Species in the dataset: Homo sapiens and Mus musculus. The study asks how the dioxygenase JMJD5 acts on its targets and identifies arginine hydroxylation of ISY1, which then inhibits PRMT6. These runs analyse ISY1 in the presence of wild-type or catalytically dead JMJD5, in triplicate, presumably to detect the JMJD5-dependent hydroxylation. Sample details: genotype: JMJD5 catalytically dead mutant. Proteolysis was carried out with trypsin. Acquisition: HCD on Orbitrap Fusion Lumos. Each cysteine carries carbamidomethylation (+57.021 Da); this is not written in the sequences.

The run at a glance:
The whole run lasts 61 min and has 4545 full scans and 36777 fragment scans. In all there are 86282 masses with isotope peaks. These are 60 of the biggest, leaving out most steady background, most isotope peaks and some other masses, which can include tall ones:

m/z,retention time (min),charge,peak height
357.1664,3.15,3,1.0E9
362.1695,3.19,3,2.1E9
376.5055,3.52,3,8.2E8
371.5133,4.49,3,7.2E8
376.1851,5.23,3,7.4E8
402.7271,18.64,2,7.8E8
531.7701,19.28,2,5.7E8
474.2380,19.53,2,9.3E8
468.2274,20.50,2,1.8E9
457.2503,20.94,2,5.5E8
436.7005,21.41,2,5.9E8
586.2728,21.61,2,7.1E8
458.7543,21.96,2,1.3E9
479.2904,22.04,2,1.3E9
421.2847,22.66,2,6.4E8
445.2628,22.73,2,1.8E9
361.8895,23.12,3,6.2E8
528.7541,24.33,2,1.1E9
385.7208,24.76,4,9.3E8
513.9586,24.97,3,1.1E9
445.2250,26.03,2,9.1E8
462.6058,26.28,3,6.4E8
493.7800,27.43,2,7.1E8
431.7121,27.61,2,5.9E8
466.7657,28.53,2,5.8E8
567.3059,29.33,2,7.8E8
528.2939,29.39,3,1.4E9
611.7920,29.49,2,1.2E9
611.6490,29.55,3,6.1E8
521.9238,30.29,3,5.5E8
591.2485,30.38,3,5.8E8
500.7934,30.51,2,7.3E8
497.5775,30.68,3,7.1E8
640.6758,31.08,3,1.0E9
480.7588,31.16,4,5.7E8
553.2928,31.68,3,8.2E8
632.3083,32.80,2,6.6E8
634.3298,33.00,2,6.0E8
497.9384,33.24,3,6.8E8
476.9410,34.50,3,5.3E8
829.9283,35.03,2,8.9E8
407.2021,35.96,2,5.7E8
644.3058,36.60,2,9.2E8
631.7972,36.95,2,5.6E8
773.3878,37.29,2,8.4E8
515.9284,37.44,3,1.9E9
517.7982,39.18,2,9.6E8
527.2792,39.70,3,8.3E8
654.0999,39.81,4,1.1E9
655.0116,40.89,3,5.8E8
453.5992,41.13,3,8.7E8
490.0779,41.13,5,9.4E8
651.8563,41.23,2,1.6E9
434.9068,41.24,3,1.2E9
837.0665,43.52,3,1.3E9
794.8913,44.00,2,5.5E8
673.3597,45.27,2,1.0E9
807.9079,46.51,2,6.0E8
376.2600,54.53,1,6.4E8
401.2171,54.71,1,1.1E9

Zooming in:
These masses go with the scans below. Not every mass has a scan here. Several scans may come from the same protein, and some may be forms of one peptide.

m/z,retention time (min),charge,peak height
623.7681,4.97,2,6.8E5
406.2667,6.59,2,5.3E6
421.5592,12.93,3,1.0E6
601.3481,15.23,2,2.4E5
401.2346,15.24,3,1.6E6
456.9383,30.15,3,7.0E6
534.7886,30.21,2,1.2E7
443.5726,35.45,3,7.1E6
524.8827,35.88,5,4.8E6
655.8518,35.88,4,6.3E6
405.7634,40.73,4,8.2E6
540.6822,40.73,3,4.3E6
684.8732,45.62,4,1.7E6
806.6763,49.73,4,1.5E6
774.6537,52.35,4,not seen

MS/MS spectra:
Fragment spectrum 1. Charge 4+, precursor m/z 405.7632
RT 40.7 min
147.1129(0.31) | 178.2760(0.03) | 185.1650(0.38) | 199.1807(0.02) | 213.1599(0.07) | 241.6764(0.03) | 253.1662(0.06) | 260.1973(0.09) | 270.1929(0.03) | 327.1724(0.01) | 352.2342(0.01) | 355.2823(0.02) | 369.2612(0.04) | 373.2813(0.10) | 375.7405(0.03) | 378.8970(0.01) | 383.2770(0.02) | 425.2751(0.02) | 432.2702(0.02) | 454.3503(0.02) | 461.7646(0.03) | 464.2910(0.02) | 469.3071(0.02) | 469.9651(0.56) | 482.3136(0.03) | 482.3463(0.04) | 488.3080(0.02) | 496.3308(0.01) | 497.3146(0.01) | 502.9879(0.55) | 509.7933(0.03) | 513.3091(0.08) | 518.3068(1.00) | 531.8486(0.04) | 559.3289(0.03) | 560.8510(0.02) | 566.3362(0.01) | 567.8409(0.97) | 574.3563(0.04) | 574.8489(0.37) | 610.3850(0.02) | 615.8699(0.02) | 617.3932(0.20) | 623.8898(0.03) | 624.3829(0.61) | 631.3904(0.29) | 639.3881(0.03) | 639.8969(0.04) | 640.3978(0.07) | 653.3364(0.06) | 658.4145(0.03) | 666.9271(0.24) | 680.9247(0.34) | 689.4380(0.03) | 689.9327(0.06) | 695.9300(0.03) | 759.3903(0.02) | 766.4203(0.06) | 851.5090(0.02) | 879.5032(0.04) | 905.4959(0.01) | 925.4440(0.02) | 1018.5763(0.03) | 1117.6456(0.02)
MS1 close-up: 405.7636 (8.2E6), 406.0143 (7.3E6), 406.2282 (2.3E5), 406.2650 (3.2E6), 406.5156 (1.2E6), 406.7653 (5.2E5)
Possible peptides: {"LVLRIPNRGIDLLK": "99%"}
Peak annotations:
147.1129(0.31) = y(1) | 178.2760(0.03) = ? | 185.1650(0.38) = a(2) | 199.1807(0.02) = ? | 213.1599(0.07) = b(2) | 241.6764(0.03) = b(4)++ | 253.1662(0.06) = ? | 260.1973(0.09) = y(2) | 270.1929(0.03) = int LR | 327.1724(0.01) = ? | 352.2342(0.01) = ? | 355.2823(0.02) = ? | 369.2612(0.04) = int VLR | 373.2813(0.10) = y(3) | 375.7405(0.03) = ? | 378.8970(0.01) = ? | 383.2770(0.02) = int LRI | 425.2751(0.02) = ? | 432.2702(0.02) = y(11)+++ | 454.3503(0.02) = a(4) | 461.7646(0.03) = ? | 464.2910(0.02) = ? | 469.3071(0.02) = ? | 469.9651(0.56) = y(12)+++ | 482.3136(0.03) = ? | 482.3463(0.04) = b(4) | 488.3080(0.02) = y(4) | 496.3308(0.01) = ? | 497.3146(0.01) = ? | 502.9879(0.55) = y(13)+++ | 509.7933(0.03) = ? | 513.3091(0.08) = y(9)++ | 518.3068(1.00) = ? | 531.8486(0.04) = ? | 559.3289(0.03) = ? | 560.8510(0.02) = y(10)-H2O++ | 566.3362(0.01) = ? | 567.8409(0.97) = ? | 574.3563(0.04) = ? | 574.8489(0.37) = ? | 610.3850(0.02) = ? | 615.8699(0.02) = b(11)-NH3++ | 617.3932(0.20) = ? | 623.8898(0.03) = ? | 624.3829(0.61) = b(11)++ | 631.3904(0.29) = ? | 639.3881(0.03) = y(11)-NH3++ | 639.8969(0.04) = ? | 640.3978(0.07) = y(6)-H2O | 653.3364(0.06) = int PNRGID | 658.4145(0.03) = y(6) | 666.9271(0.24) = ? | 680.9247(0.34) = b(12)++ | 689.4380(0.03) = ? | 689.9327(0.06) = ? | 695.9300(0.03) = y(12)-NH3++ | 759.3903(0.02) = ? | 766.4203(0.06) = ? | 851.5090(0.02) = ? | 879.5032(0.04) = ? | 905.4959(0.01) = ? | 925.4440(0.02) = ? | 1018.5763(0.03) = ? | 1117.6456(0.02) = ?

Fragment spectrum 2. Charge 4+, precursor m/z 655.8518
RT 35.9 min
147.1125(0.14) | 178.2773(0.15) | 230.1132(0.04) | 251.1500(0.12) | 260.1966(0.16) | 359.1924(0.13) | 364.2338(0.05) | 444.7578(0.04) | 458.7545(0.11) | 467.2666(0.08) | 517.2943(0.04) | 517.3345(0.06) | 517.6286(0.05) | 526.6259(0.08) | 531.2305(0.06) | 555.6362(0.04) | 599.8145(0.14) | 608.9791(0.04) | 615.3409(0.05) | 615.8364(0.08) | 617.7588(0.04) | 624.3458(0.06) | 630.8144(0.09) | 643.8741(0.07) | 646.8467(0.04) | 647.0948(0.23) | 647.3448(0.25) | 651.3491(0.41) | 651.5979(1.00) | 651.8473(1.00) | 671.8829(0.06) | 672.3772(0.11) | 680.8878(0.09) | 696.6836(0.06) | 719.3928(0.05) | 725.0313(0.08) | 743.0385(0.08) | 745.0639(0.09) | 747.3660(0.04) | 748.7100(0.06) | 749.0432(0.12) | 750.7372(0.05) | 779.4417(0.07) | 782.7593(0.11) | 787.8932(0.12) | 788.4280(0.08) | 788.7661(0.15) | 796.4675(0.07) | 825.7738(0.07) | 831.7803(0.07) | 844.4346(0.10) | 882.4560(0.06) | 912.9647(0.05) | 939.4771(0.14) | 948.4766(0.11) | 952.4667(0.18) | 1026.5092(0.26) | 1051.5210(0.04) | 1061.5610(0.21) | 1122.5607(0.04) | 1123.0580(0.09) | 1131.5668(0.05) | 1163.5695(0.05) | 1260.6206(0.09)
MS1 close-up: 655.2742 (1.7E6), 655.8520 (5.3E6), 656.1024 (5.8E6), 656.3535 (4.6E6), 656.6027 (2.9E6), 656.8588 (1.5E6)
Possible peptides: {"QELGRVIHLSNLPHSGYSDSAVLK": "99%"}
Peak annotations:
147.1125(0.14) = y(1) | 178.2773(0.15) = ? | 230.1132(0.04) = a(2) | 251.1500(0.12) = int IH | 260.1966(0.16) = y(2) | 359.1924(0.13) = ? | 364.2338(0.05) = int IHL | 444.7578(0.04) = ? | 458.7545(0.11) = b(8)-NH3++ | 467.2666(0.08) = b(8)++ | 517.2943(0.04) = ? | 517.3345(0.06) = y(5) | 517.6286(0.05) = ? | 526.6259(0.08) = ? | 531.2305(0.06) = ? | 555.6362(0.04) = ? | 599.8145(0.14) = ? | 608.9791(0.04) = y(17)+++ | 615.3409(0.05) = ? | 615.8364(0.08) = b(11)-NH3++ | 617.7588(0.04) = ? | 624.3458(0.06) = b(11)++ | 630.8144(0.09) = y(12)++ | 643.8741(0.07) = ? | 646.8467(0.04) = ? | 647.0948(0.23) = ? | 647.3448(0.25) = ? | 651.3491(0.41) = prec-H2O++++ | 651.5979(1.00) = prec-NH3++++ | 651.8473(1.00) = prec-NH3++++ iso1 | 671.8829(0.06) = b(12)-H2O++ | 672.3772(0.11) = b(12)-NH3++ | 680.8878(0.09) = b(12)++ | 696.6836(0.06) = ? | 719.3928(0.05) = y(7) | 725.0313(0.08) = ? | 743.0385(0.08) = ? | 745.0639(0.09) = ? | 747.3660(0.04) = ? | 748.7100(0.06) = ? | 749.0432(0.12) = ? | 750.7372(0.05) = y(21)+++ | 779.4417(0.07) = b(7)-NH3 | 782.7593(0.11) = ? | 787.8932(0.12) = y(15)++ | 788.4280(0.08) = y(22)+++ | 788.7661(0.15) = y(22)+++ iso1 | 796.4675(0.07) = b(7) | 825.7738(0.07) = ? | 831.7803(0.07) = ? | 844.4346(0.10) = y(16)++ | 882.4560(0.06) = y(8) | 912.9647(0.05) = y(17)++ | 939.4771(0.14) = y(9) | 948.4766(0.11) = ? | 952.4667(0.18) = ? | 1026.5092(0.26) = y(10) | 1051.5210(0.04) = ? | 1061.5610(0.21) = ? | 1122.5607(0.04) = b(21)-H2O++ | 1123.0580(0.09) = b(21)-NH3++ | 1131.5668(0.05) = b(21)++ | 1163.5695(0.05) = y(11) | 1260.6206(0.09) = y(12)

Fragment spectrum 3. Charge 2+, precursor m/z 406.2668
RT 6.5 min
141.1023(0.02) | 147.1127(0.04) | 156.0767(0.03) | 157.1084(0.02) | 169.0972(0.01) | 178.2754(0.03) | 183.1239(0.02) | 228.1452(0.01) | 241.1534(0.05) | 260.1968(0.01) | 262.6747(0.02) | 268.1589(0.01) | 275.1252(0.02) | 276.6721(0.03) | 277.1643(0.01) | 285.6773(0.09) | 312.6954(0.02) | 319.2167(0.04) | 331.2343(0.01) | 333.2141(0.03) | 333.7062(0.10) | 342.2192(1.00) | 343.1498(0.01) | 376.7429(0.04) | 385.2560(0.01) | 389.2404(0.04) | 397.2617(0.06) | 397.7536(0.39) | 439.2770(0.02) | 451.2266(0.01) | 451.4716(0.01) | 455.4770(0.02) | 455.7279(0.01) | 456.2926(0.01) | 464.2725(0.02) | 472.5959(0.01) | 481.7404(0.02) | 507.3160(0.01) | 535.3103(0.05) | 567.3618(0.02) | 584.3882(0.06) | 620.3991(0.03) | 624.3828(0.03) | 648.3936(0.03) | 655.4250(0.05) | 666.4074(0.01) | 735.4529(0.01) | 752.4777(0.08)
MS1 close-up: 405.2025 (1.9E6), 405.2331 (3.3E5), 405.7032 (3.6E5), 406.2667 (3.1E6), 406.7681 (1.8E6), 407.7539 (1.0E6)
Possible peptides: {"RAPRALK": "98%"}
Peak annotations:
141.1023(0.02) = ? | 147.1127(0.04) = y(1) | 156.0767(0.03) = ? | 157.1084(0.02) = ? | 169.0972(0.01) = ? | 178.2754(0.03) = ? | 183.1239(0.02) = ? | 228.1452(0.01) = b(2) | 241.1534(0.05) = b(4)++ | 260.1968(0.01) = y(2) | 262.6747(0.02) = ? | 268.1589(0.01) = b(5)-NH3++ | 275.1252(0.02) = ? | 276.6721(0.03) = b(5)++ | 277.1643(0.01) = ? | 285.6773(0.09) = ? | 312.6954(0.02) = ? | 319.2167(0.04) = ? | 331.2343(0.01) = y(3) | 333.2141(0.03) = b(6)++ | 333.7062(0.10) = ? | 342.2192(1.00) = ? | 343.1498(0.01) = ? | 376.7429(0.04) = ? | 385.2560(0.01) = ? | 389.2404(0.04) = ? | 397.2617(0.06) = prec-H2O++ | 397.7536(0.39) = prec-NH3++ | 439.2770(0.02) = ? | 451.2266(0.01) = ? | 451.4716(0.01) = ? | 455.4770(0.02) = ? | 455.7279(0.01) = ? | 456.2926(0.01) = ? | 464.2725(0.02) = b(4)-NH3 | 472.5959(0.01) = ? | 481.7404(0.02) = ? | 507.3160(0.01) = ? | 535.3103(0.05) = b(5)-NH3 | 567.3618(0.02) = y(5)-NH3 | 584.3882(0.06) = y(5) | 620.3991(0.03) = ? | 624.3828(0.03) = ? | 648.3936(0.03) = b(6)-NH3 | 655.4250(0.05) = y(6) | 666.4074(0.01) = ? | 735.4529(0.01) = ? | 752.4777(0.08) = ?

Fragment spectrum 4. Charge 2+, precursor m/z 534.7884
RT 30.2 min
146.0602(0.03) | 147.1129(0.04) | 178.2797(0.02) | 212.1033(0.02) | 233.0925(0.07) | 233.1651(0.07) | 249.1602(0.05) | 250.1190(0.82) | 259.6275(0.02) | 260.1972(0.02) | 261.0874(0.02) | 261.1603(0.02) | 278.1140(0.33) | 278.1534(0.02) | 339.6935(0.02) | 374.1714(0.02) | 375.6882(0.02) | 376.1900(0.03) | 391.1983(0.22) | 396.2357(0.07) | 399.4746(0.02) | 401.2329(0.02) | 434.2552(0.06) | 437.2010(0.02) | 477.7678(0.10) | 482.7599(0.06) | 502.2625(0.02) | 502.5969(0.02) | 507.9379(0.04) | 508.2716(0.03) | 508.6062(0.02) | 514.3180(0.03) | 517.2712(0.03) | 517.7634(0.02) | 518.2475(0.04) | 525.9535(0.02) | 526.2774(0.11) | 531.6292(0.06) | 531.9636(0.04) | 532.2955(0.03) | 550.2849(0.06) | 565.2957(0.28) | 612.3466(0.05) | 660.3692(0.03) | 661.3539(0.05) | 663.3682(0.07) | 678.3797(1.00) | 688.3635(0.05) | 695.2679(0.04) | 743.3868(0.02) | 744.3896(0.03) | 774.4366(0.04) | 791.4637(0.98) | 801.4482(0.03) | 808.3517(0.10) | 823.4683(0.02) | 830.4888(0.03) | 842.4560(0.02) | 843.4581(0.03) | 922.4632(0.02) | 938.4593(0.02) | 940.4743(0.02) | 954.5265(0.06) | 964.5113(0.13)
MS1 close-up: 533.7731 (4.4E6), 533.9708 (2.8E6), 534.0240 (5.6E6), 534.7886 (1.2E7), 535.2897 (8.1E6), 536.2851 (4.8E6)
Possible peptides: {"NYILMRMK": "99%"}
Peak annotations:
146.0602(0.03) = ? | 147.1129(0.04) = y(1) | 178.2797(0.02) = ? | 212.1033(0.02) = ? | 233.0925(0.07) = ? | 233.1651(0.07) = ? | 249.1602(0.05) = ? | 250.1190(0.82) = a(2) | 259.6275(0.02) = ? | 260.1972(0.02) = ? | 261.0874(0.02) = b(2)-NH3 | 261.1603(0.02) = ? | 278.1140(0.33) = b(2) | 278.1534(0.02) = y(2) | 339.6935(0.02) = y(5)++ | 374.1714(0.02) = b(3)-NH3 | 375.6882(0.02) = ? | 376.1900(0.03) = ? | 391.1983(0.22) = b(3) | 396.2357(0.07) = y(6)++ | 399.4746(0.02) = ? | 401.2329(0.02) = int LMR | 434.2552(0.06) = y(3) | 437.2010(0.02) = ? | 477.7678(0.10) = y(7)++ | 482.7599(0.06) = ? | 502.2625(0.02) = ? | 502.5969(0.02) = ? | 507.9379(0.04) = ? | 508.2716(0.03) = ? | 508.6062(0.02) = ? | 514.3180(0.03) = int ILMR | 517.2712(0.03) = ? | 517.7634(0.02) = ? | 518.2475(0.04) = ? | 525.9535(0.02) = ? | 526.2774(0.11) = prec-NH3++ | 531.6292(0.06) = ? | 531.9636(0.04) = ? | 532.2955(0.03) = ? | 550.2849(0.06) = ? | 565.2957(0.28) = y(4) | 612.3466(0.05) = ? | 660.3692(0.03) = ? | 661.3539(0.05) = y(5)-NH3 | 663.3682(0.07) = ? | 678.3797(1.00) = y(5) | 688.3635(0.05) = ? | 695.2679(0.04) = ? | 743.3868(0.02) = ? | 744.3896(0.03) = ? | 774.4366(0.04) = y(6)-NH3 | 791.4637(0.98) = y(6) | 801.4482(0.03) = ? | 808.3517(0.10) = ? | 823.4683(0.02) = ? | 830.4888(0.03) = ? | 842.4560(0.02) = ? | 843.4581(0.03) = ? | 922.4632(0.02) = b(7) | 938.4593(0.02) = ? | 940.4743(0.02) = ? | 954.5265(0.06) = y(7) | 964.5113(0.13) = ?

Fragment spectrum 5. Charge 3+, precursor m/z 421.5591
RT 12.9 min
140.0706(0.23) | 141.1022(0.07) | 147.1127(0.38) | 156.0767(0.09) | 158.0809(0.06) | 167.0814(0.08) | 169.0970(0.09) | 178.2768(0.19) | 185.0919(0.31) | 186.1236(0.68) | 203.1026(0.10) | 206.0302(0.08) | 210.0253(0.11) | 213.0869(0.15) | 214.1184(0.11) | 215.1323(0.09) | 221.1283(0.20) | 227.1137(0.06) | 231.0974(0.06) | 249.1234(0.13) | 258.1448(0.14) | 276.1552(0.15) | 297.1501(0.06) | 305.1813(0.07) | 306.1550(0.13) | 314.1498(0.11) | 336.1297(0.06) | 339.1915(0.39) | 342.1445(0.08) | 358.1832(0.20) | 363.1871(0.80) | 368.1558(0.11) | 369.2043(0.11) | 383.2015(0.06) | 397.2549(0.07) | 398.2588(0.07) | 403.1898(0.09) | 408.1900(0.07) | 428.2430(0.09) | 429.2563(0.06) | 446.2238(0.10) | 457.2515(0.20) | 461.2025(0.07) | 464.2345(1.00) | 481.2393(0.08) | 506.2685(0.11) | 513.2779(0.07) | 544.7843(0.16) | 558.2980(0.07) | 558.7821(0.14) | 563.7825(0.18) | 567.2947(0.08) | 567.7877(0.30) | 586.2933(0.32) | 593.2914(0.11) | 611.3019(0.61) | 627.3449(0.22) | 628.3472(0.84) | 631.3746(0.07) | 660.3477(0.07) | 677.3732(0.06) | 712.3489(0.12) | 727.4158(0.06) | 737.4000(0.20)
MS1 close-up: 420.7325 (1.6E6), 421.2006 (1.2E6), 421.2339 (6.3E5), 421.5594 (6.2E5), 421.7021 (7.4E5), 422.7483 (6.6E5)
Possible peptides: {"SRNVEIRTCK": "99%"}
Peak annotations:
140.0706(0.23) = ? | 141.1022(0.07) = ? | 147.1127(0.38) = y(1) | 156.0767(0.09) = ? | 158.0809(0.06) = ? | 167.0814(0.08) = ? | 169.0970(0.09) = ? | 178.2768(0.19) = ? | 185.0919(0.31) = ? | 186.1236(0.68) = ? | 203.1026(0.10) = ? | 206.0302(0.08) = ? | 210.0253(0.11) = ? | 213.0869(0.15) = ? | 214.1184(0.11) = ? | 215.1323(0.09) = ? | 221.1283(0.20) = ? | 227.1137(0.06) = b(2)-NH3 | 231.0974(0.06) = ? | 249.1234(0.13) = ? | 258.1448(0.14) = ? | 276.1552(0.15) = ? | 297.1501(0.06) = ? | 305.1813(0.07) = ? | 306.1550(0.13) = ? | 314.1498(0.11) = ? | 336.1297(0.06) = ? | 339.1915(0.39) = y(5)++ | 342.1445(0.08) = ? | 358.1832(0.20) = b(3) | 363.1871(0.80) = ? | 368.1558(0.11) = ? | 369.2043(0.11) = ? | 383.2015(0.06) = ? | 397.2549(0.07) = ? | 398.2588(0.07) = ? | 403.1898(0.09) = ? | 408.1900(0.07) = y(3) | 428.2430(0.09) = b(7)++ | 429.2563(0.06) = a(4) | 446.2238(0.10) = ? | 457.2515(0.20) = b(4) | 461.2025(0.07) = ? | 464.2345(1.00) = ? | 481.2393(0.08) = ? | 506.2685(0.11) = ? | 513.2779(0.07) = ? | 544.7843(0.16) = ? | 558.2980(0.07) = a(5) | 558.7821(0.14) = b(9)++ | 563.7825(0.18) = ? | 567.2947(0.08) = ? | 567.7877(0.30) = ? | 586.2933(0.32) = b(5) | 593.2914(0.11) = ? | 611.3019(0.61) = ? | 627.3449(0.22) = ? | 628.3472(0.84) = ? | 631.3746(0.07) = ? | 660.3477(0.07) = y(5)-NH3 | 677.3732(0.06) = y(5) | 712.3489(0.12) = ? | 727.4158(0.06) = ? | 737.4000(0.20) = ?
Likely also present: ETFTSEK, 2+, precursor 421.20. Ions: 231.0974: b(2); 276.1552: y(2); 363.1871: y(3); 464.2345: y(4); 611.3019: y(5); 712.3489: y(6)

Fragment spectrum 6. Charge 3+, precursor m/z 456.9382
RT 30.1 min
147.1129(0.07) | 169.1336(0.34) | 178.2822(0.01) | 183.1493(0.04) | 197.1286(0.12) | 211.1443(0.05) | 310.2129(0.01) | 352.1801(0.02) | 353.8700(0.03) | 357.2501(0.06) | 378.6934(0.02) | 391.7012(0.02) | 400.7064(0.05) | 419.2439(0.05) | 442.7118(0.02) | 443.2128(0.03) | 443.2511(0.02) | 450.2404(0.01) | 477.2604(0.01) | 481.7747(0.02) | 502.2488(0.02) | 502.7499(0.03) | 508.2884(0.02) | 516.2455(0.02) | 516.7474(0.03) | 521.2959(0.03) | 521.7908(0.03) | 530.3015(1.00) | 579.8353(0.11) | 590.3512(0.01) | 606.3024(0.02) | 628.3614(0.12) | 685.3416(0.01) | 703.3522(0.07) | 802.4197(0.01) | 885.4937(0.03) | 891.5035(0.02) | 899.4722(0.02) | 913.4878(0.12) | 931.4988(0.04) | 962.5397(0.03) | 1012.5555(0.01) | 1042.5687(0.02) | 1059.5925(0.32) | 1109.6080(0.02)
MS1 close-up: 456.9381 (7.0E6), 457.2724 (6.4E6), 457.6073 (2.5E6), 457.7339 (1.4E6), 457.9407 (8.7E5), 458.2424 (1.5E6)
Possible peptides: {"IPVPANRYTPLK": "99%"}
Peak annotations:
147.1129(0.07) = y(1) | 169.1336(0.34) = int PV-CO | 178.2822(0.01) = ? | 183.1493(0.04) = a(2) | 197.1286(0.12) = int PV | 211.1443(0.05) = b(2) | 310.2129(0.01) = b(3) | 352.1801(0.02) = ? | 353.8700(0.03) = y(9)+++ | 357.2501(0.06) = y(3) | 378.6934(0.02) = ? | 391.7012(0.02) = ? | 400.7064(0.05) = ? | 419.2439(0.05) = y(11)+++ | 442.7118(0.02) = ? | 443.2128(0.03) = ? | 443.2511(0.02) = ? | 450.2404(0.01) = ? | 477.2604(0.01) = ? | 481.7747(0.02) = y(8)++ | 502.2488(0.02) = ? | 502.7499(0.03) = ? | 508.2884(0.02) = ? | 516.2455(0.02) = ? | 516.7474(0.03) = ? | 521.2959(0.03) = y(9)-H2O++ | 521.7908(0.03) = y(9)-NH3++ | 530.3015(1.00) = y(9)++ | 579.8353(0.11) = y(10)++ | 590.3512(0.01) = ? | 606.3024(0.02) = ? | 628.3614(0.12) = y(11)++ | 685.3416(0.01) = ? | 703.3522(0.07) = int PANRYT | 802.4197(0.01) = ? | 885.4937(0.03) = ? | 891.5035(0.02) = y(7) | 899.4722(0.02) = ? | 913.4878(0.12) = ? | 931.4988(0.04) = ? | 962.5397(0.03) = y(8) | 1012.5555(0.01) = b(9) | 1042.5687(0.02) = y(9)-NH3 | 1059.5925(0.32) = y(9) | 1109.6080(0.02) = b(10)

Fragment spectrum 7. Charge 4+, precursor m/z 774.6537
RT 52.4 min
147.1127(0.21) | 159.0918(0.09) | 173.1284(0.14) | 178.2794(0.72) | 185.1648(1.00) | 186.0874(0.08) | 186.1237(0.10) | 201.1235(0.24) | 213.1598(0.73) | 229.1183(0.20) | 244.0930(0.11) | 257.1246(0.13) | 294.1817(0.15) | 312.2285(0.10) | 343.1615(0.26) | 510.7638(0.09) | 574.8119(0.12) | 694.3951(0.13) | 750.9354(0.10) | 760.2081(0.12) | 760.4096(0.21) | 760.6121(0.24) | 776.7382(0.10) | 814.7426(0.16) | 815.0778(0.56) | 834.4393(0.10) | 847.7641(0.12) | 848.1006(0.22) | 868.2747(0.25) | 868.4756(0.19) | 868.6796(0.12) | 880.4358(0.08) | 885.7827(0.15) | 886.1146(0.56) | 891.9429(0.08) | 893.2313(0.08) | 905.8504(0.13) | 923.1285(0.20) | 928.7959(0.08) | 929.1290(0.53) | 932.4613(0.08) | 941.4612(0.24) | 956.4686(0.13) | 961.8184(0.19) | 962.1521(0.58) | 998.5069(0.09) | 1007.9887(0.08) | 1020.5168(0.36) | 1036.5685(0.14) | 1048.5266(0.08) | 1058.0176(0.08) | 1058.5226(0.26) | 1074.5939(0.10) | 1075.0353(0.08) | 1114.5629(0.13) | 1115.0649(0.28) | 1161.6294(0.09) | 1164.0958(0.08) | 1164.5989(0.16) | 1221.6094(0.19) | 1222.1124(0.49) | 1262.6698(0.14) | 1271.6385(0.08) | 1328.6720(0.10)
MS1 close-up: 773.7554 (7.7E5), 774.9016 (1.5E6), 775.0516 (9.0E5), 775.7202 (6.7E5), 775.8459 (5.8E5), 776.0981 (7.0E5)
Possible peptides: {"LVVENVDVLTQMRTSFDKPDQMAALFK": "90%"}
Peak annotations:
147.1127(0.21) = y(1) | 159.0918(0.09) = ? | 173.1284(0.14) = ? | 178.2794(0.72) = ? | 185.1648(1.00) = a(2) | 186.0874(0.08) = ? | 186.1237(0.10) = ? | 201.1235(0.24) = ? | 213.1598(0.73) = b(2) | 229.1183(0.20) = ? | 244.0930(0.11) = ? | 257.1246(0.13) = ? | 294.1817(0.15) = y(2) | 312.2285(0.10) = b(3) | 343.1615(0.26) = int VEN | 510.7638(0.09) = y(9)++ | 574.8119(0.12) = y(10)++ | 694.3951(0.13) = ? | 750.9354(0.10) = ? | 760.2081(0.12) = ? | 760.4096(0.21) = ? | 760.6121(0.24) = ? | 776.7382(0.10) = ? | 814.7426(0.16) = y(21)+++ | 815.0778(0.56) = ? | 834.4393(0.10) = b(15)-H2O++ | 847.7641(0.12) = y(22)+++ | 848.1006(0.22) = y(22)+++ iso1 | 868.2747(0.25) = ? | 868.4756(0.19) = b(8) | 868.6796(0.12) = ? | 880.4358(0.08) = ? | 885.7827(0.15) = y(23)+++ | 886.1146(0.56) = ? | 891.9429(0.08) = ? | 893.2313(0.08) = ? | 905.8504(0.13) = ? | 923.1285(0.20) = ? | 928.7959(0.08) = y(24)+++ | 929.1290(0.53) = ? | 932.4613(0.08) = ? | 941.4612(0.24) = ? | 956.4686(0.13) = ? | 961.8184(0.19) = y(25)+++ | 962.1521(0.58) = y(25)+++ iso1 | 998.5069(0.09) = ? | 1007.9887(0.08) = ? | 1020.5168(0.36) = y(9) | 1036.5685(0.14) = ? | 1048.5266(0.08) = ? | 1058.0176(0.08) = y(18)++ | 1058.5226(0.26) = ? | 1074.5939(0.10) = ? | 1075.0353(0.08) = ? | 1114.5629(0.13) = y(19)++ | 1115.0649(0.28) = y(19)++ iso1 | 1161.6294(0.09) = ? | 1164.0958(0.08) = y(20)++ | 1164.5989(0.16) = y(20)++ iso1 | 1221.6094(0.19) = y(21)++ | 1222.1124(0.49) = y(21)++ iso1 | 1262.6698(0.14) = ? | 1271.6385(0.08) = ? | 1328.6720(0.10) = ?

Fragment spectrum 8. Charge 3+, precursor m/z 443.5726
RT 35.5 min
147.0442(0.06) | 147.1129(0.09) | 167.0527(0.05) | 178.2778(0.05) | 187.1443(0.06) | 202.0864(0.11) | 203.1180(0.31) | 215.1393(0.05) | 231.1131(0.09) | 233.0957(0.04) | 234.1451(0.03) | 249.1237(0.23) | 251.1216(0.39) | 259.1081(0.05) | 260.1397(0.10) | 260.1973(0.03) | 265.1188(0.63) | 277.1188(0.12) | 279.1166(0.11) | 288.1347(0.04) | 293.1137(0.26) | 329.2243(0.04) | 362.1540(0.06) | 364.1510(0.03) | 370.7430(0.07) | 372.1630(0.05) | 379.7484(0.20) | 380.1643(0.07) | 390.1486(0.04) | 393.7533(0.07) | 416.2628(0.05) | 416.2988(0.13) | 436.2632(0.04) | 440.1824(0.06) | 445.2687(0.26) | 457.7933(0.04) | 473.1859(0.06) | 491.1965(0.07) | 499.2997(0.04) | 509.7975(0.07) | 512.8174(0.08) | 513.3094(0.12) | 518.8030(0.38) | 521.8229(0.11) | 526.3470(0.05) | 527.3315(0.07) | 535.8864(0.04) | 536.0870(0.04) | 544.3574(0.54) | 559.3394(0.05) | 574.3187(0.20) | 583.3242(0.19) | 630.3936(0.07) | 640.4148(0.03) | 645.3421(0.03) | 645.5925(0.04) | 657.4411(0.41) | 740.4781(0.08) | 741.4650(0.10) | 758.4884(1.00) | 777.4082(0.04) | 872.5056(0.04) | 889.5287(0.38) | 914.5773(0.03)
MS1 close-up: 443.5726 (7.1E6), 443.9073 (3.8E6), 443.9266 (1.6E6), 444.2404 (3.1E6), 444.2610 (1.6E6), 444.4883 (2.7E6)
Possible peptides: {"YEFMTIQRLK": "99%"}
Peak annotations:
147.0442(0.06) = ? | 147.1129(0.09) = y(1) | 167.0527(0.05) = ? | 178.2778(0.05) = ? | 187.1443(0.06) = int TI-CO | 202.0864(0.11) = ? | 203.1180(0.31) = ? | 215.1393(0.05) = int TI | 231.1131(0.09) = ? | 233.0957(0.04) = int MT | 234.1451(0.03) = ? | 249.1237(0.23) = int EF-CO | 251.1216(0.39) = int FM-CO | 259.1081(0.05) = int EF-H2O | 260.1397(0.10) = ? | 260.1973(0.03) = y(2) | 265.1188(0.63) = a(2) | 277.1188(0.12) = int EF | 279.1166(0.11) = int FM | 288.1347(0.04) = ? | 293.1137(0.26) = b(2) | 329.2243(0.04) = y(5)++ | 362.1540(0.06) = int FMT-H2O | 364.1510(0.03) = ? | 370.7430(0.07) = y(6)-H2O++ | 372.1630(0.05) = ? | 379.7484(0.20) = y(6)++ | 380.1643(0.07) = int FMT | 390.1486(0.04) = ? | 393.7533(0.07) = ? | 416.2628(0.05) = ? | 416.2988(0.13) = y(3) | 436.2632(0.04) = y(7)-H2O++ | 440.1824(0.06) = b(3) | 445.2687(0.26) = y(7)++ | 457.7933(0.04) = ? | 473.1859(0.06) = ? | 491.1965(0.07) = ? | 499.2997(0.04) = int TIQR | 509.7975(0.07) = y(8)-H2O++ | 512.8174(0.08) = ? | 513.3094(0.12) = ? | 518.8030(0.38) = y(8)++ | 521.8229(0.11) = ? | 526.3470(0.05) = y(4)-H2O | 527.3315(0.07) = y(4)-NH3 | 535.8864(0.04) = ? | 536.0870(0.04) = ? | 544.3574(0.54) = y(4) | 559.3394(0.05) = ? | 574.3187(0.20) = y(9)-H2O++ | 583.3242(0.19) = y(9)++ | 630.3936(0.07) = ? | 640.4148(0.03) = y(5)-NH3 | 645.3421(0.03) = ? | 645.5925(0.04) = ? | 657.4411(0.41) = y(5) | 740.4781(0.08) = y(6)-H2O | 741.4650(0.10) = y(6)-NH3 | 758.4884(1.00) = y(6) | 777.4082(0.04) = ? | 872.5056(0.04) = y(7)-NH3 | 889.5287(0.38) = y(7) | 914.5773(0.03) = ?

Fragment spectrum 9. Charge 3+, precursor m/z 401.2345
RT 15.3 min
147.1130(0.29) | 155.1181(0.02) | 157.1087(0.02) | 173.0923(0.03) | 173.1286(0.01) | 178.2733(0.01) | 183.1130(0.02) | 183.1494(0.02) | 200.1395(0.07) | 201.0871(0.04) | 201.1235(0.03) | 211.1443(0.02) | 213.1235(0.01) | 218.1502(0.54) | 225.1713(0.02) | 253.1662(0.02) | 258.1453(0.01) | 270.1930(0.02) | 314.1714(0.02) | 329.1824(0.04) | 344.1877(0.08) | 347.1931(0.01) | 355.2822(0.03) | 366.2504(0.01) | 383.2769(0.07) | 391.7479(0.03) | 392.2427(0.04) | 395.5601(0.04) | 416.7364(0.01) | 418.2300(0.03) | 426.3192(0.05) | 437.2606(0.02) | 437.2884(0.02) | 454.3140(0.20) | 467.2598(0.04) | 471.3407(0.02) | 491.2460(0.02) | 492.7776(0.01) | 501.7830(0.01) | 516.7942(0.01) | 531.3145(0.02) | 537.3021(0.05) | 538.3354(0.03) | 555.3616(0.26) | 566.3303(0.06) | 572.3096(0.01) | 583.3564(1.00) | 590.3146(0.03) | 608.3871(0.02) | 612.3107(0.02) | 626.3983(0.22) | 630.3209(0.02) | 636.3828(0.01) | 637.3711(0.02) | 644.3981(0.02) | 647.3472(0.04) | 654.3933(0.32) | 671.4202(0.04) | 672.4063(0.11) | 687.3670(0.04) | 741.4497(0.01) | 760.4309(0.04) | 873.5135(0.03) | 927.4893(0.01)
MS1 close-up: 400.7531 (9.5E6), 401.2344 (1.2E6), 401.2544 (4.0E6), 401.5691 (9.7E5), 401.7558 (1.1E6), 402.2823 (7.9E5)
Possible peptides: {"KAELLSREQK": "99%"}
Peak annotations:
147.1130(0.29) = y(1) | 155.1181(0.02) = ? | 157.1087(0.02) = ? | 173.0923(0.03) = ? | 173.1286(0.01) = ? | 178.2733(0.01) = ? | 183.1130(0.02) = b(2)-NH3 | 183.1494(0.02) = ? | 200.1395(0.07) = b(2) | 201.0871(0.04) = ? | 201.1235(0.03) = ? | 211.1443(0.02) = ? | 213.1235(0.01) = b(4)-NH3++ | 218.1502(0.54) = ? | 225.1713(0.02) = ? | 253.1662(0.02) = ? | 258.1453(0.01) = y(2)-NH3 | 270.1930(0.02) = ? | 314.1714(0.02) = ? | 329.1824(0.04) = b(3) | 344.1877(0.08) = ? | 347.1931(0.01) = ? | 355.2822(0.03) = ? | 366.2504(0.01) = ? | 383.2769(0.07) = ? | 391.7479(0.03) = ? | 392.2427(0.04) = ? | 395.5601(0.04) = prec-NH3+++ | 416.7364(0.01) = ? | 418.2300(0.03) = ? | 426.3192(0.05) = ? | 437.2606(0.02) = y(7)++ | 437.2884(0.02) = ? | 454.3140(0.20) = ? | 467.2598(0.04) = ? | 471.3407(0.02) = ? | 491.2460(0.02) = ? | 492.7776(0.01) = y(8)-H2O++ | 501.7830(0.01) = y(8)++ | 516.7942(0.01) = ? | 531.3145(0.02) = ? | 537.3021(0.05) = y(9)++ | 538.3354(0.03) = ? | 555.3616(0.26) = ? | 566.3303(0.06) = ? | 572.3096(0.01) = ? | 583.3564(1.00) = ? | 590.3146(0.03) = ? | 608.3871(0.02) = ? | 612.3107(0.02) = ? | 626.3983(0.22) = ? | 630.3209(0.02) = y(5)-NH3 | 636.3828(0.01) = ? | 637.3711(0.02) = ? | 644.3981(0.02) = ? | 647.3472(0.04) = y(5) | 654.3933(0.32) = ? | 671.4202(0.04) = ? | 672.4063(0.11) = ? | 687.3670(0.04) = ? | 741.4497(0.01) = ? | 760.4309(0.04) = y(6) | 873.5135(0.03) = y(7) | 927.4893(0.01) = ?
Likely also present: RLIAEAK, 2+, precursor 400.75. Ions: 218.1502: y(2); 270.1930: b(2); 347.1931: y(3); 383.2769: b(3); 418.2300: y(4); 454.3140: b(4); 531.3145: y(5); 583.3564: b(5); 644.3981: y(6); 654.3933: b(6)

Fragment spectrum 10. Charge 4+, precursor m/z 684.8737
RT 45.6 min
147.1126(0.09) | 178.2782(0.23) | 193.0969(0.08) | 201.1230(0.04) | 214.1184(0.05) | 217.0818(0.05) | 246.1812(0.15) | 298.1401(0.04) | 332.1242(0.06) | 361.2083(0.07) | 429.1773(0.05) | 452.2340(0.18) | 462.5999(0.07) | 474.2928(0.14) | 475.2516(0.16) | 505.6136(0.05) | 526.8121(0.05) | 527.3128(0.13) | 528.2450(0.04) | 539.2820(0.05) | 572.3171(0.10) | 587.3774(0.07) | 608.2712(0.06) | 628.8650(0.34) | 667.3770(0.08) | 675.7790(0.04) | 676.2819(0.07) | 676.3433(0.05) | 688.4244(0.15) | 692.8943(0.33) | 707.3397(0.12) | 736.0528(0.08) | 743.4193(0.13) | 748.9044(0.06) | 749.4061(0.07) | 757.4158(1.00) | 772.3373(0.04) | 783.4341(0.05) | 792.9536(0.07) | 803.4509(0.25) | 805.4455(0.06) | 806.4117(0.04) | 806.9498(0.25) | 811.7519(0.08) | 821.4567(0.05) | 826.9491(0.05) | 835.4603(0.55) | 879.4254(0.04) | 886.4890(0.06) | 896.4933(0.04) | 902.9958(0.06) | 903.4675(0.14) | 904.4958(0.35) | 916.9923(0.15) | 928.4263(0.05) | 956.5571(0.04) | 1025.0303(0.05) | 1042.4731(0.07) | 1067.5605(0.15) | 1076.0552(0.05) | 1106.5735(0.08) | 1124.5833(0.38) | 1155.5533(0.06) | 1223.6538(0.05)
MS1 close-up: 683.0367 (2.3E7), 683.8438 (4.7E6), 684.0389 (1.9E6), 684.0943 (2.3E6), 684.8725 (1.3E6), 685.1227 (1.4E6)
Possible peptides: {"QGRQLLRQYLQEVGYTDTILDVK": "99%"}
Peak annotations:
147.1126(0.09) = y(1) | 178.2782(0.23) = ? | 193.0969(0.08) = ? | 201.1230(0.04) = ? | 214.1184(0.05) = ? | 217.0818(0.05) = int TD | 246.1812(0.15) = y(2) | 298.1401(0.04) = ? | 332.1242(0.06) = ? | 361.2083(0.07) = y(3) | 429.1773(0.05) = ? | 452.2340(0.18) = b(4)-H2O | 462.5999(0.07) = ? | 474.2928(0.14) = y(4) | 475.2516(0.16) = ? | 505.6136(0.05) = ? | 526.8121(0.05) = ? | 527.3128(0.13) = ? | 528.2450(0.04) = ? | 539.2820(0.05) = ? | 572.3171(0.10) = b(9)++ | 587.3774(0.07) = y(5) | 608.2712(0.06) = ? | 628.8650(0.34) = b(10)++ | 667.3770(0.08) = ? | 675.7790(0.04) = ? | 676.2819(0.07) = ? | 676.3433(0.05) = ? | 688.4244(0.15) = y(6) | 692.8943(0.33) = b(11)++ | 707.3397(0.12) = ? | 736.0528(0.08) = ? | 743.4193(0.13) = ? | 748.9044(0.06) = b(12)-NH3++ | 749.4061(0.07) = b(12)-NH3++ iso1 | 757.4158(1.00) = b(12)++ | 772.3373(0.04) = ? | 783.4341(0.05) = ? | 792.9536(0.07) = ? | 803.4509(0.25) = y(7) | 805.4455(0.06) = ? | 806.4117(0.04) = ? | 806.9498(0.25) = b(13)++ | 811.7519(0.08) = ? | 821.4567(0.05) = ? | 826.9491(0.05) = b(14)-NH3++ | 835.4603(0.55) = b(14)++ | 879.4254(0.04) = ? | 886.4890(0.06) = y(8)-H2O | 896.4933(0.04) = ? | 902.9958(0.06) = ? | 903.4675(0.14) = ? | 904.4958(0.35) = y(8) | 916.9923(0.15) = b(15)++ | 928.4263(0.05) = ? | 956.5571(0.04) = ? | 1025.0303(0.05) = b(17)++ | 1042.4731(0.07) = ? | 1067.5605(0.15) = y(9) | 1076.0552(0.05) = ? | 1106.5735(0.08) = y(10)-H2O | 1124.5833(0.38) = y(10) | 1155.5533(0.06) = ? | 1223.6538(0.05) = y(11)

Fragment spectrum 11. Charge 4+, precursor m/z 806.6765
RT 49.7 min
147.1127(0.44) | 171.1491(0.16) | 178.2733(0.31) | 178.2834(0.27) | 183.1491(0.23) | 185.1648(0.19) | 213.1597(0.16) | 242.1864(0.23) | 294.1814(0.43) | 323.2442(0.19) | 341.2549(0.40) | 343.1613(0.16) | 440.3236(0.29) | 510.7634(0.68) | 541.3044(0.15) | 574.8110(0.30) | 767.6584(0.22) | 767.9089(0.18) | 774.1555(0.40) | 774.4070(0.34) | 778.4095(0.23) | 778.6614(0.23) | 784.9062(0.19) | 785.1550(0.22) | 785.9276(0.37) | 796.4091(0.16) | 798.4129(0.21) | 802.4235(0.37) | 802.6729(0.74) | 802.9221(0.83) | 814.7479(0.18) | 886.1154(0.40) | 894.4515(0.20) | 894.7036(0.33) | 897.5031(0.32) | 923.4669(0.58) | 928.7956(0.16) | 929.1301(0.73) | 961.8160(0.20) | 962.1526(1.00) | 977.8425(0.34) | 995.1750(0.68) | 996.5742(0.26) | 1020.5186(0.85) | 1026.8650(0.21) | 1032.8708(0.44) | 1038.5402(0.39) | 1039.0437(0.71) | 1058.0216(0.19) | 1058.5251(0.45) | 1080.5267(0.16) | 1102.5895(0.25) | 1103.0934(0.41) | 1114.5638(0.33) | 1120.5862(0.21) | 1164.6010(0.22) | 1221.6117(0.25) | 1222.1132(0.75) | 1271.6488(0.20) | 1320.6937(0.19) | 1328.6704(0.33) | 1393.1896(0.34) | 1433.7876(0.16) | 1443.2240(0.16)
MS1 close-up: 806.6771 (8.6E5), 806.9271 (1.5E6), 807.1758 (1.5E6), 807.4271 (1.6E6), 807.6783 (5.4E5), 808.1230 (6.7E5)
Relative to scan 7, this peptide measures about 128.09 Da heavier. Shared peaks include scan 7's y(9)++, y(10)++, y(18)++, y(19)++, y(21)++, y(21)+++, y(24)+++ and y(25)+++. Moved by the same mass: that scan's b(2) to 341.2549 (b(3) here), b(3) to 440.3236 (b(4) here), b(8) to 996.5742 (b(9) here).
Possible peptides: {"KLVVENVDVLTQMRTSFDKPDQMAALFK": "90%"}
Peak annotations:
147.1127(0.44) = y(1) | 171.1491(0.16) = ? | 178.2733(0.31) = ? | 178.2834(0.27) = ? | 183.1491(0.23) = ? | 185.1648(0.19) = ? | 213.1597(0.16) = ? | 242.1864(0.23) = b(2) | 294.1814(0.43) = y(2) | 323.2442(0.19) = b(3)-H2O | 341.2549(0.40) = b(3) | 343.1613(0.16) = int VEN | 440.3236(0.29) = b(4) | 510.7634(0.68) = y(9)++ | 541.3044(0.15) = ? | 574.8110(0.30) = y(10)++ | 767.6584(0.22) = ? | 767.9089(0.18) = ? | 774.1555(0.40) = ? | 774.4070(0.34) = ? | 778.4095(0.23) = ? | 778.6614(0.23) = ? | 784.9062(0.19) = ? | 785.1550(0.22) = ? | 785.9276(0.37) = ? | 796.4091(0.16) = ? | 798.4129(0.21) = ? | 802.4235(0.37) = prec-NH3++++ | 802.6729(0.74) = prec-NH3++++ iso1 | 802.9221(0.83) = prec-NH3++++ iso2 | 814.7479(0.18) = y(21)+++ | 886.1154(0.40) = ? | 894.4515(0.20) = ? | 894.7036(0.33) = ? | 897.5031(0.32) = b(8) | 923.4669(0.58) = y(8) | 928.7956(0.16) = y(24)+++ | 929.1301(0.73) = ? | 961.8160(0.20) = y(25)+++ | 962.1526(1.00) = ? | 977.8425(0.34) = ? | 995.1750(0.68) = ? | 996.5742(0.26) = b(9) | 1020.5186(0.85) = y(9) | 1026.8650(0.21) = ? | 1032.8708(0.44) = ? | 1038.5402(0.39) = b(18)++ | 1039.0437(0.71) = b(18)++ iso1 | 1058.0216(0.19) = y(18)++ | 1058.5251(0.45) = y(18)++ iso1 | 1080.5267(0.16) = ? | 1102.5895(0.25) = b(19)++ | 1103.0934(0.41) = b(19)++ iso1 | 1114.5638(0.33) = y(19)++ | 1120.5862(0.21) = ? | 1164.6010(0.22) = ? | 1221.6117(0.25) = y(21)++ | 1222.1132(0.75) = ? | 1271.6488(0.20) = ? | 1320.6937(0.19) = ? | 1328.6704(0.33) = ? | 1393.1896(0.34) = ? | 1433.7876(0.16) = ? | 1443.2240(0.16) = ?

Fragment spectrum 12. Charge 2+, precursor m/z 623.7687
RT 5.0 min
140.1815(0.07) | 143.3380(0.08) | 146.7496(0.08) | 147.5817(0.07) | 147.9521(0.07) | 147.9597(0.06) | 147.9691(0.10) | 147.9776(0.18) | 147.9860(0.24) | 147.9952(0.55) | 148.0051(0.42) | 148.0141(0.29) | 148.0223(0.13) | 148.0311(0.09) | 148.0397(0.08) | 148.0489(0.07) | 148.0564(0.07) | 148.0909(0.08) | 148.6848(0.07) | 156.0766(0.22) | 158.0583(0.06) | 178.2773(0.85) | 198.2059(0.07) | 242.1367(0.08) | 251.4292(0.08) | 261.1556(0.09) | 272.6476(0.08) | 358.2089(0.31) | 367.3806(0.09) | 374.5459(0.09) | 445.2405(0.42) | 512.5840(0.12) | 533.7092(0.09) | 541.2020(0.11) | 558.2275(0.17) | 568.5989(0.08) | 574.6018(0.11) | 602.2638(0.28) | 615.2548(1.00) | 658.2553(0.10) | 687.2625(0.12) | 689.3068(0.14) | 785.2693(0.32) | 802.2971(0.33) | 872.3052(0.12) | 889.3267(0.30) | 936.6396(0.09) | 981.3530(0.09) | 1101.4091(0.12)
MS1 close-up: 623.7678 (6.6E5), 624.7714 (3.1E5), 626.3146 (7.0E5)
Possible peptides: {"[Carbamyl]-RNEDEDSPNK": "75%"}
Peak annotations:
140.1815(0.07) = ? | 143.3380(0.08) = ? | 146.7496(0.08) = ? | 147.5817(0.07) = ? | 147.9521(0.07) = ? | 147.9597(0.06) = ? | 147.9691(0.10) = ? | 147.9776(0.18) = ? | 147.9860(0.24) = ? | 147.9952(0.55) = ? | 148.0051(0.42) = ? | 148.0141(0.29) = ? | 148.0223(0.13) = ? | 148.0311(0.09) = ? | 148.0397(0.08) = ? | 148.0489(0.07) = ? | 148.0564(0.07) = ? | 148.0909(0.08) = ? | 148.6848(0.07) = ? | 156.0766(0.22) = ? | 158.0583(0.06) = ? | 178.2773(0.85) = ? | 198.2059(0.07) = ? | 242.1367(0.08) = ? | 251.4292(0.08) = ? | 261.1556(0.09) = y(2) | 272.6476(0.08) = ? | 358.2089(0.31) = y(3) | 367.3806(0.09) = ? | 374.5459(0.09) = ? | 445.2405(0.42) = y(4) | 512.5840(0.12) = ? | 533.7092(0.09) = ? | 541.2020(0.11) = b(4)-NH3 | 558.2275(0.17) = b(4) | 568.5989(0.08) = ? | 574.6018(0.11) = ? | 602.2638(0.28) = ? | 615.2548(1.00) = prec-NH3++ | 658.2553(0.10) = ? | 687.2625(0.12) = b(5) | 689.3068(0.14) = y(6) | 785.2693(0.32) = b(6)-NH3 | 802.2971(0.33) = b(6) | 872.3052(0.12) = b(7)-NH3 | 889.3267(0.30) = b(7) | 936.6396(0.09) = ? | 981.3530(0.09) = ? | 1101.4091(0.12) = ?

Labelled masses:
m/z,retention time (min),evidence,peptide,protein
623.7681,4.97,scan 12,[Carbamyl]-RNEDEDSPNK (uncertain),"RPL31, if the peptide is right"
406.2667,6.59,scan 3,RAPRALK,RPL31
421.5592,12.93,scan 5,SRNVEIRTCK,PNO1
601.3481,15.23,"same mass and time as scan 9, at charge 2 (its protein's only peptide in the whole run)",KAELLSREQK,ANAPC7 (rests on one peptide)
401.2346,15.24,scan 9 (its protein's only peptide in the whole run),KAELLSREQK,ANAPC7 (rests on one peptide)
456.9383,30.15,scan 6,IPVPANRYTPLK,PNO1
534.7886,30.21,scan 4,NYILMRMK,MATR3
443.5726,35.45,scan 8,YEFMTIQRLK,CCDC138
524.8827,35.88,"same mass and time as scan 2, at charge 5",QELGRVIHLSNLPHSGYSDSAVLK,MATR3
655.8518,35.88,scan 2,QELGRVIHLSNLPHSGYSDSAVLK,MATR3
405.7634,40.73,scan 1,LVLRIPNRGIDLLK,MATR3
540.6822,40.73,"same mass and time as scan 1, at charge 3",LVLRIPNRGIDLLK,MATR3
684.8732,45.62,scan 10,QGRQLLRQYLQEVGYTDTILDVK,STRN
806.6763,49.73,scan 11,KLVVENVDVLTQMRTSFDKPDQMAALFK,NCKAP1
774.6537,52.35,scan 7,LVVENVDVLTQMRTSFDKPDQMAALFK,NCKAP1

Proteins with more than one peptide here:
- Scans 1, 2 and 4: 3 peptides of Matrin-3 (MATR3, P43243). These scans cover residues 492-515, 525-532 and 575-588 of its 847 residues.
- Scans 5 and 6: 2 peptides of RNA-binding protein PNO1 (PNO1, Q9NRX1). These scans cover residues 78-89 and 113-122 of its 252 residues.
- Scans 7 and 11: 2 peptides of Nck-associated protein 1 (NCKAP1, Q9Y2A7). These scans cover residues 868-895 of its 1128 residues.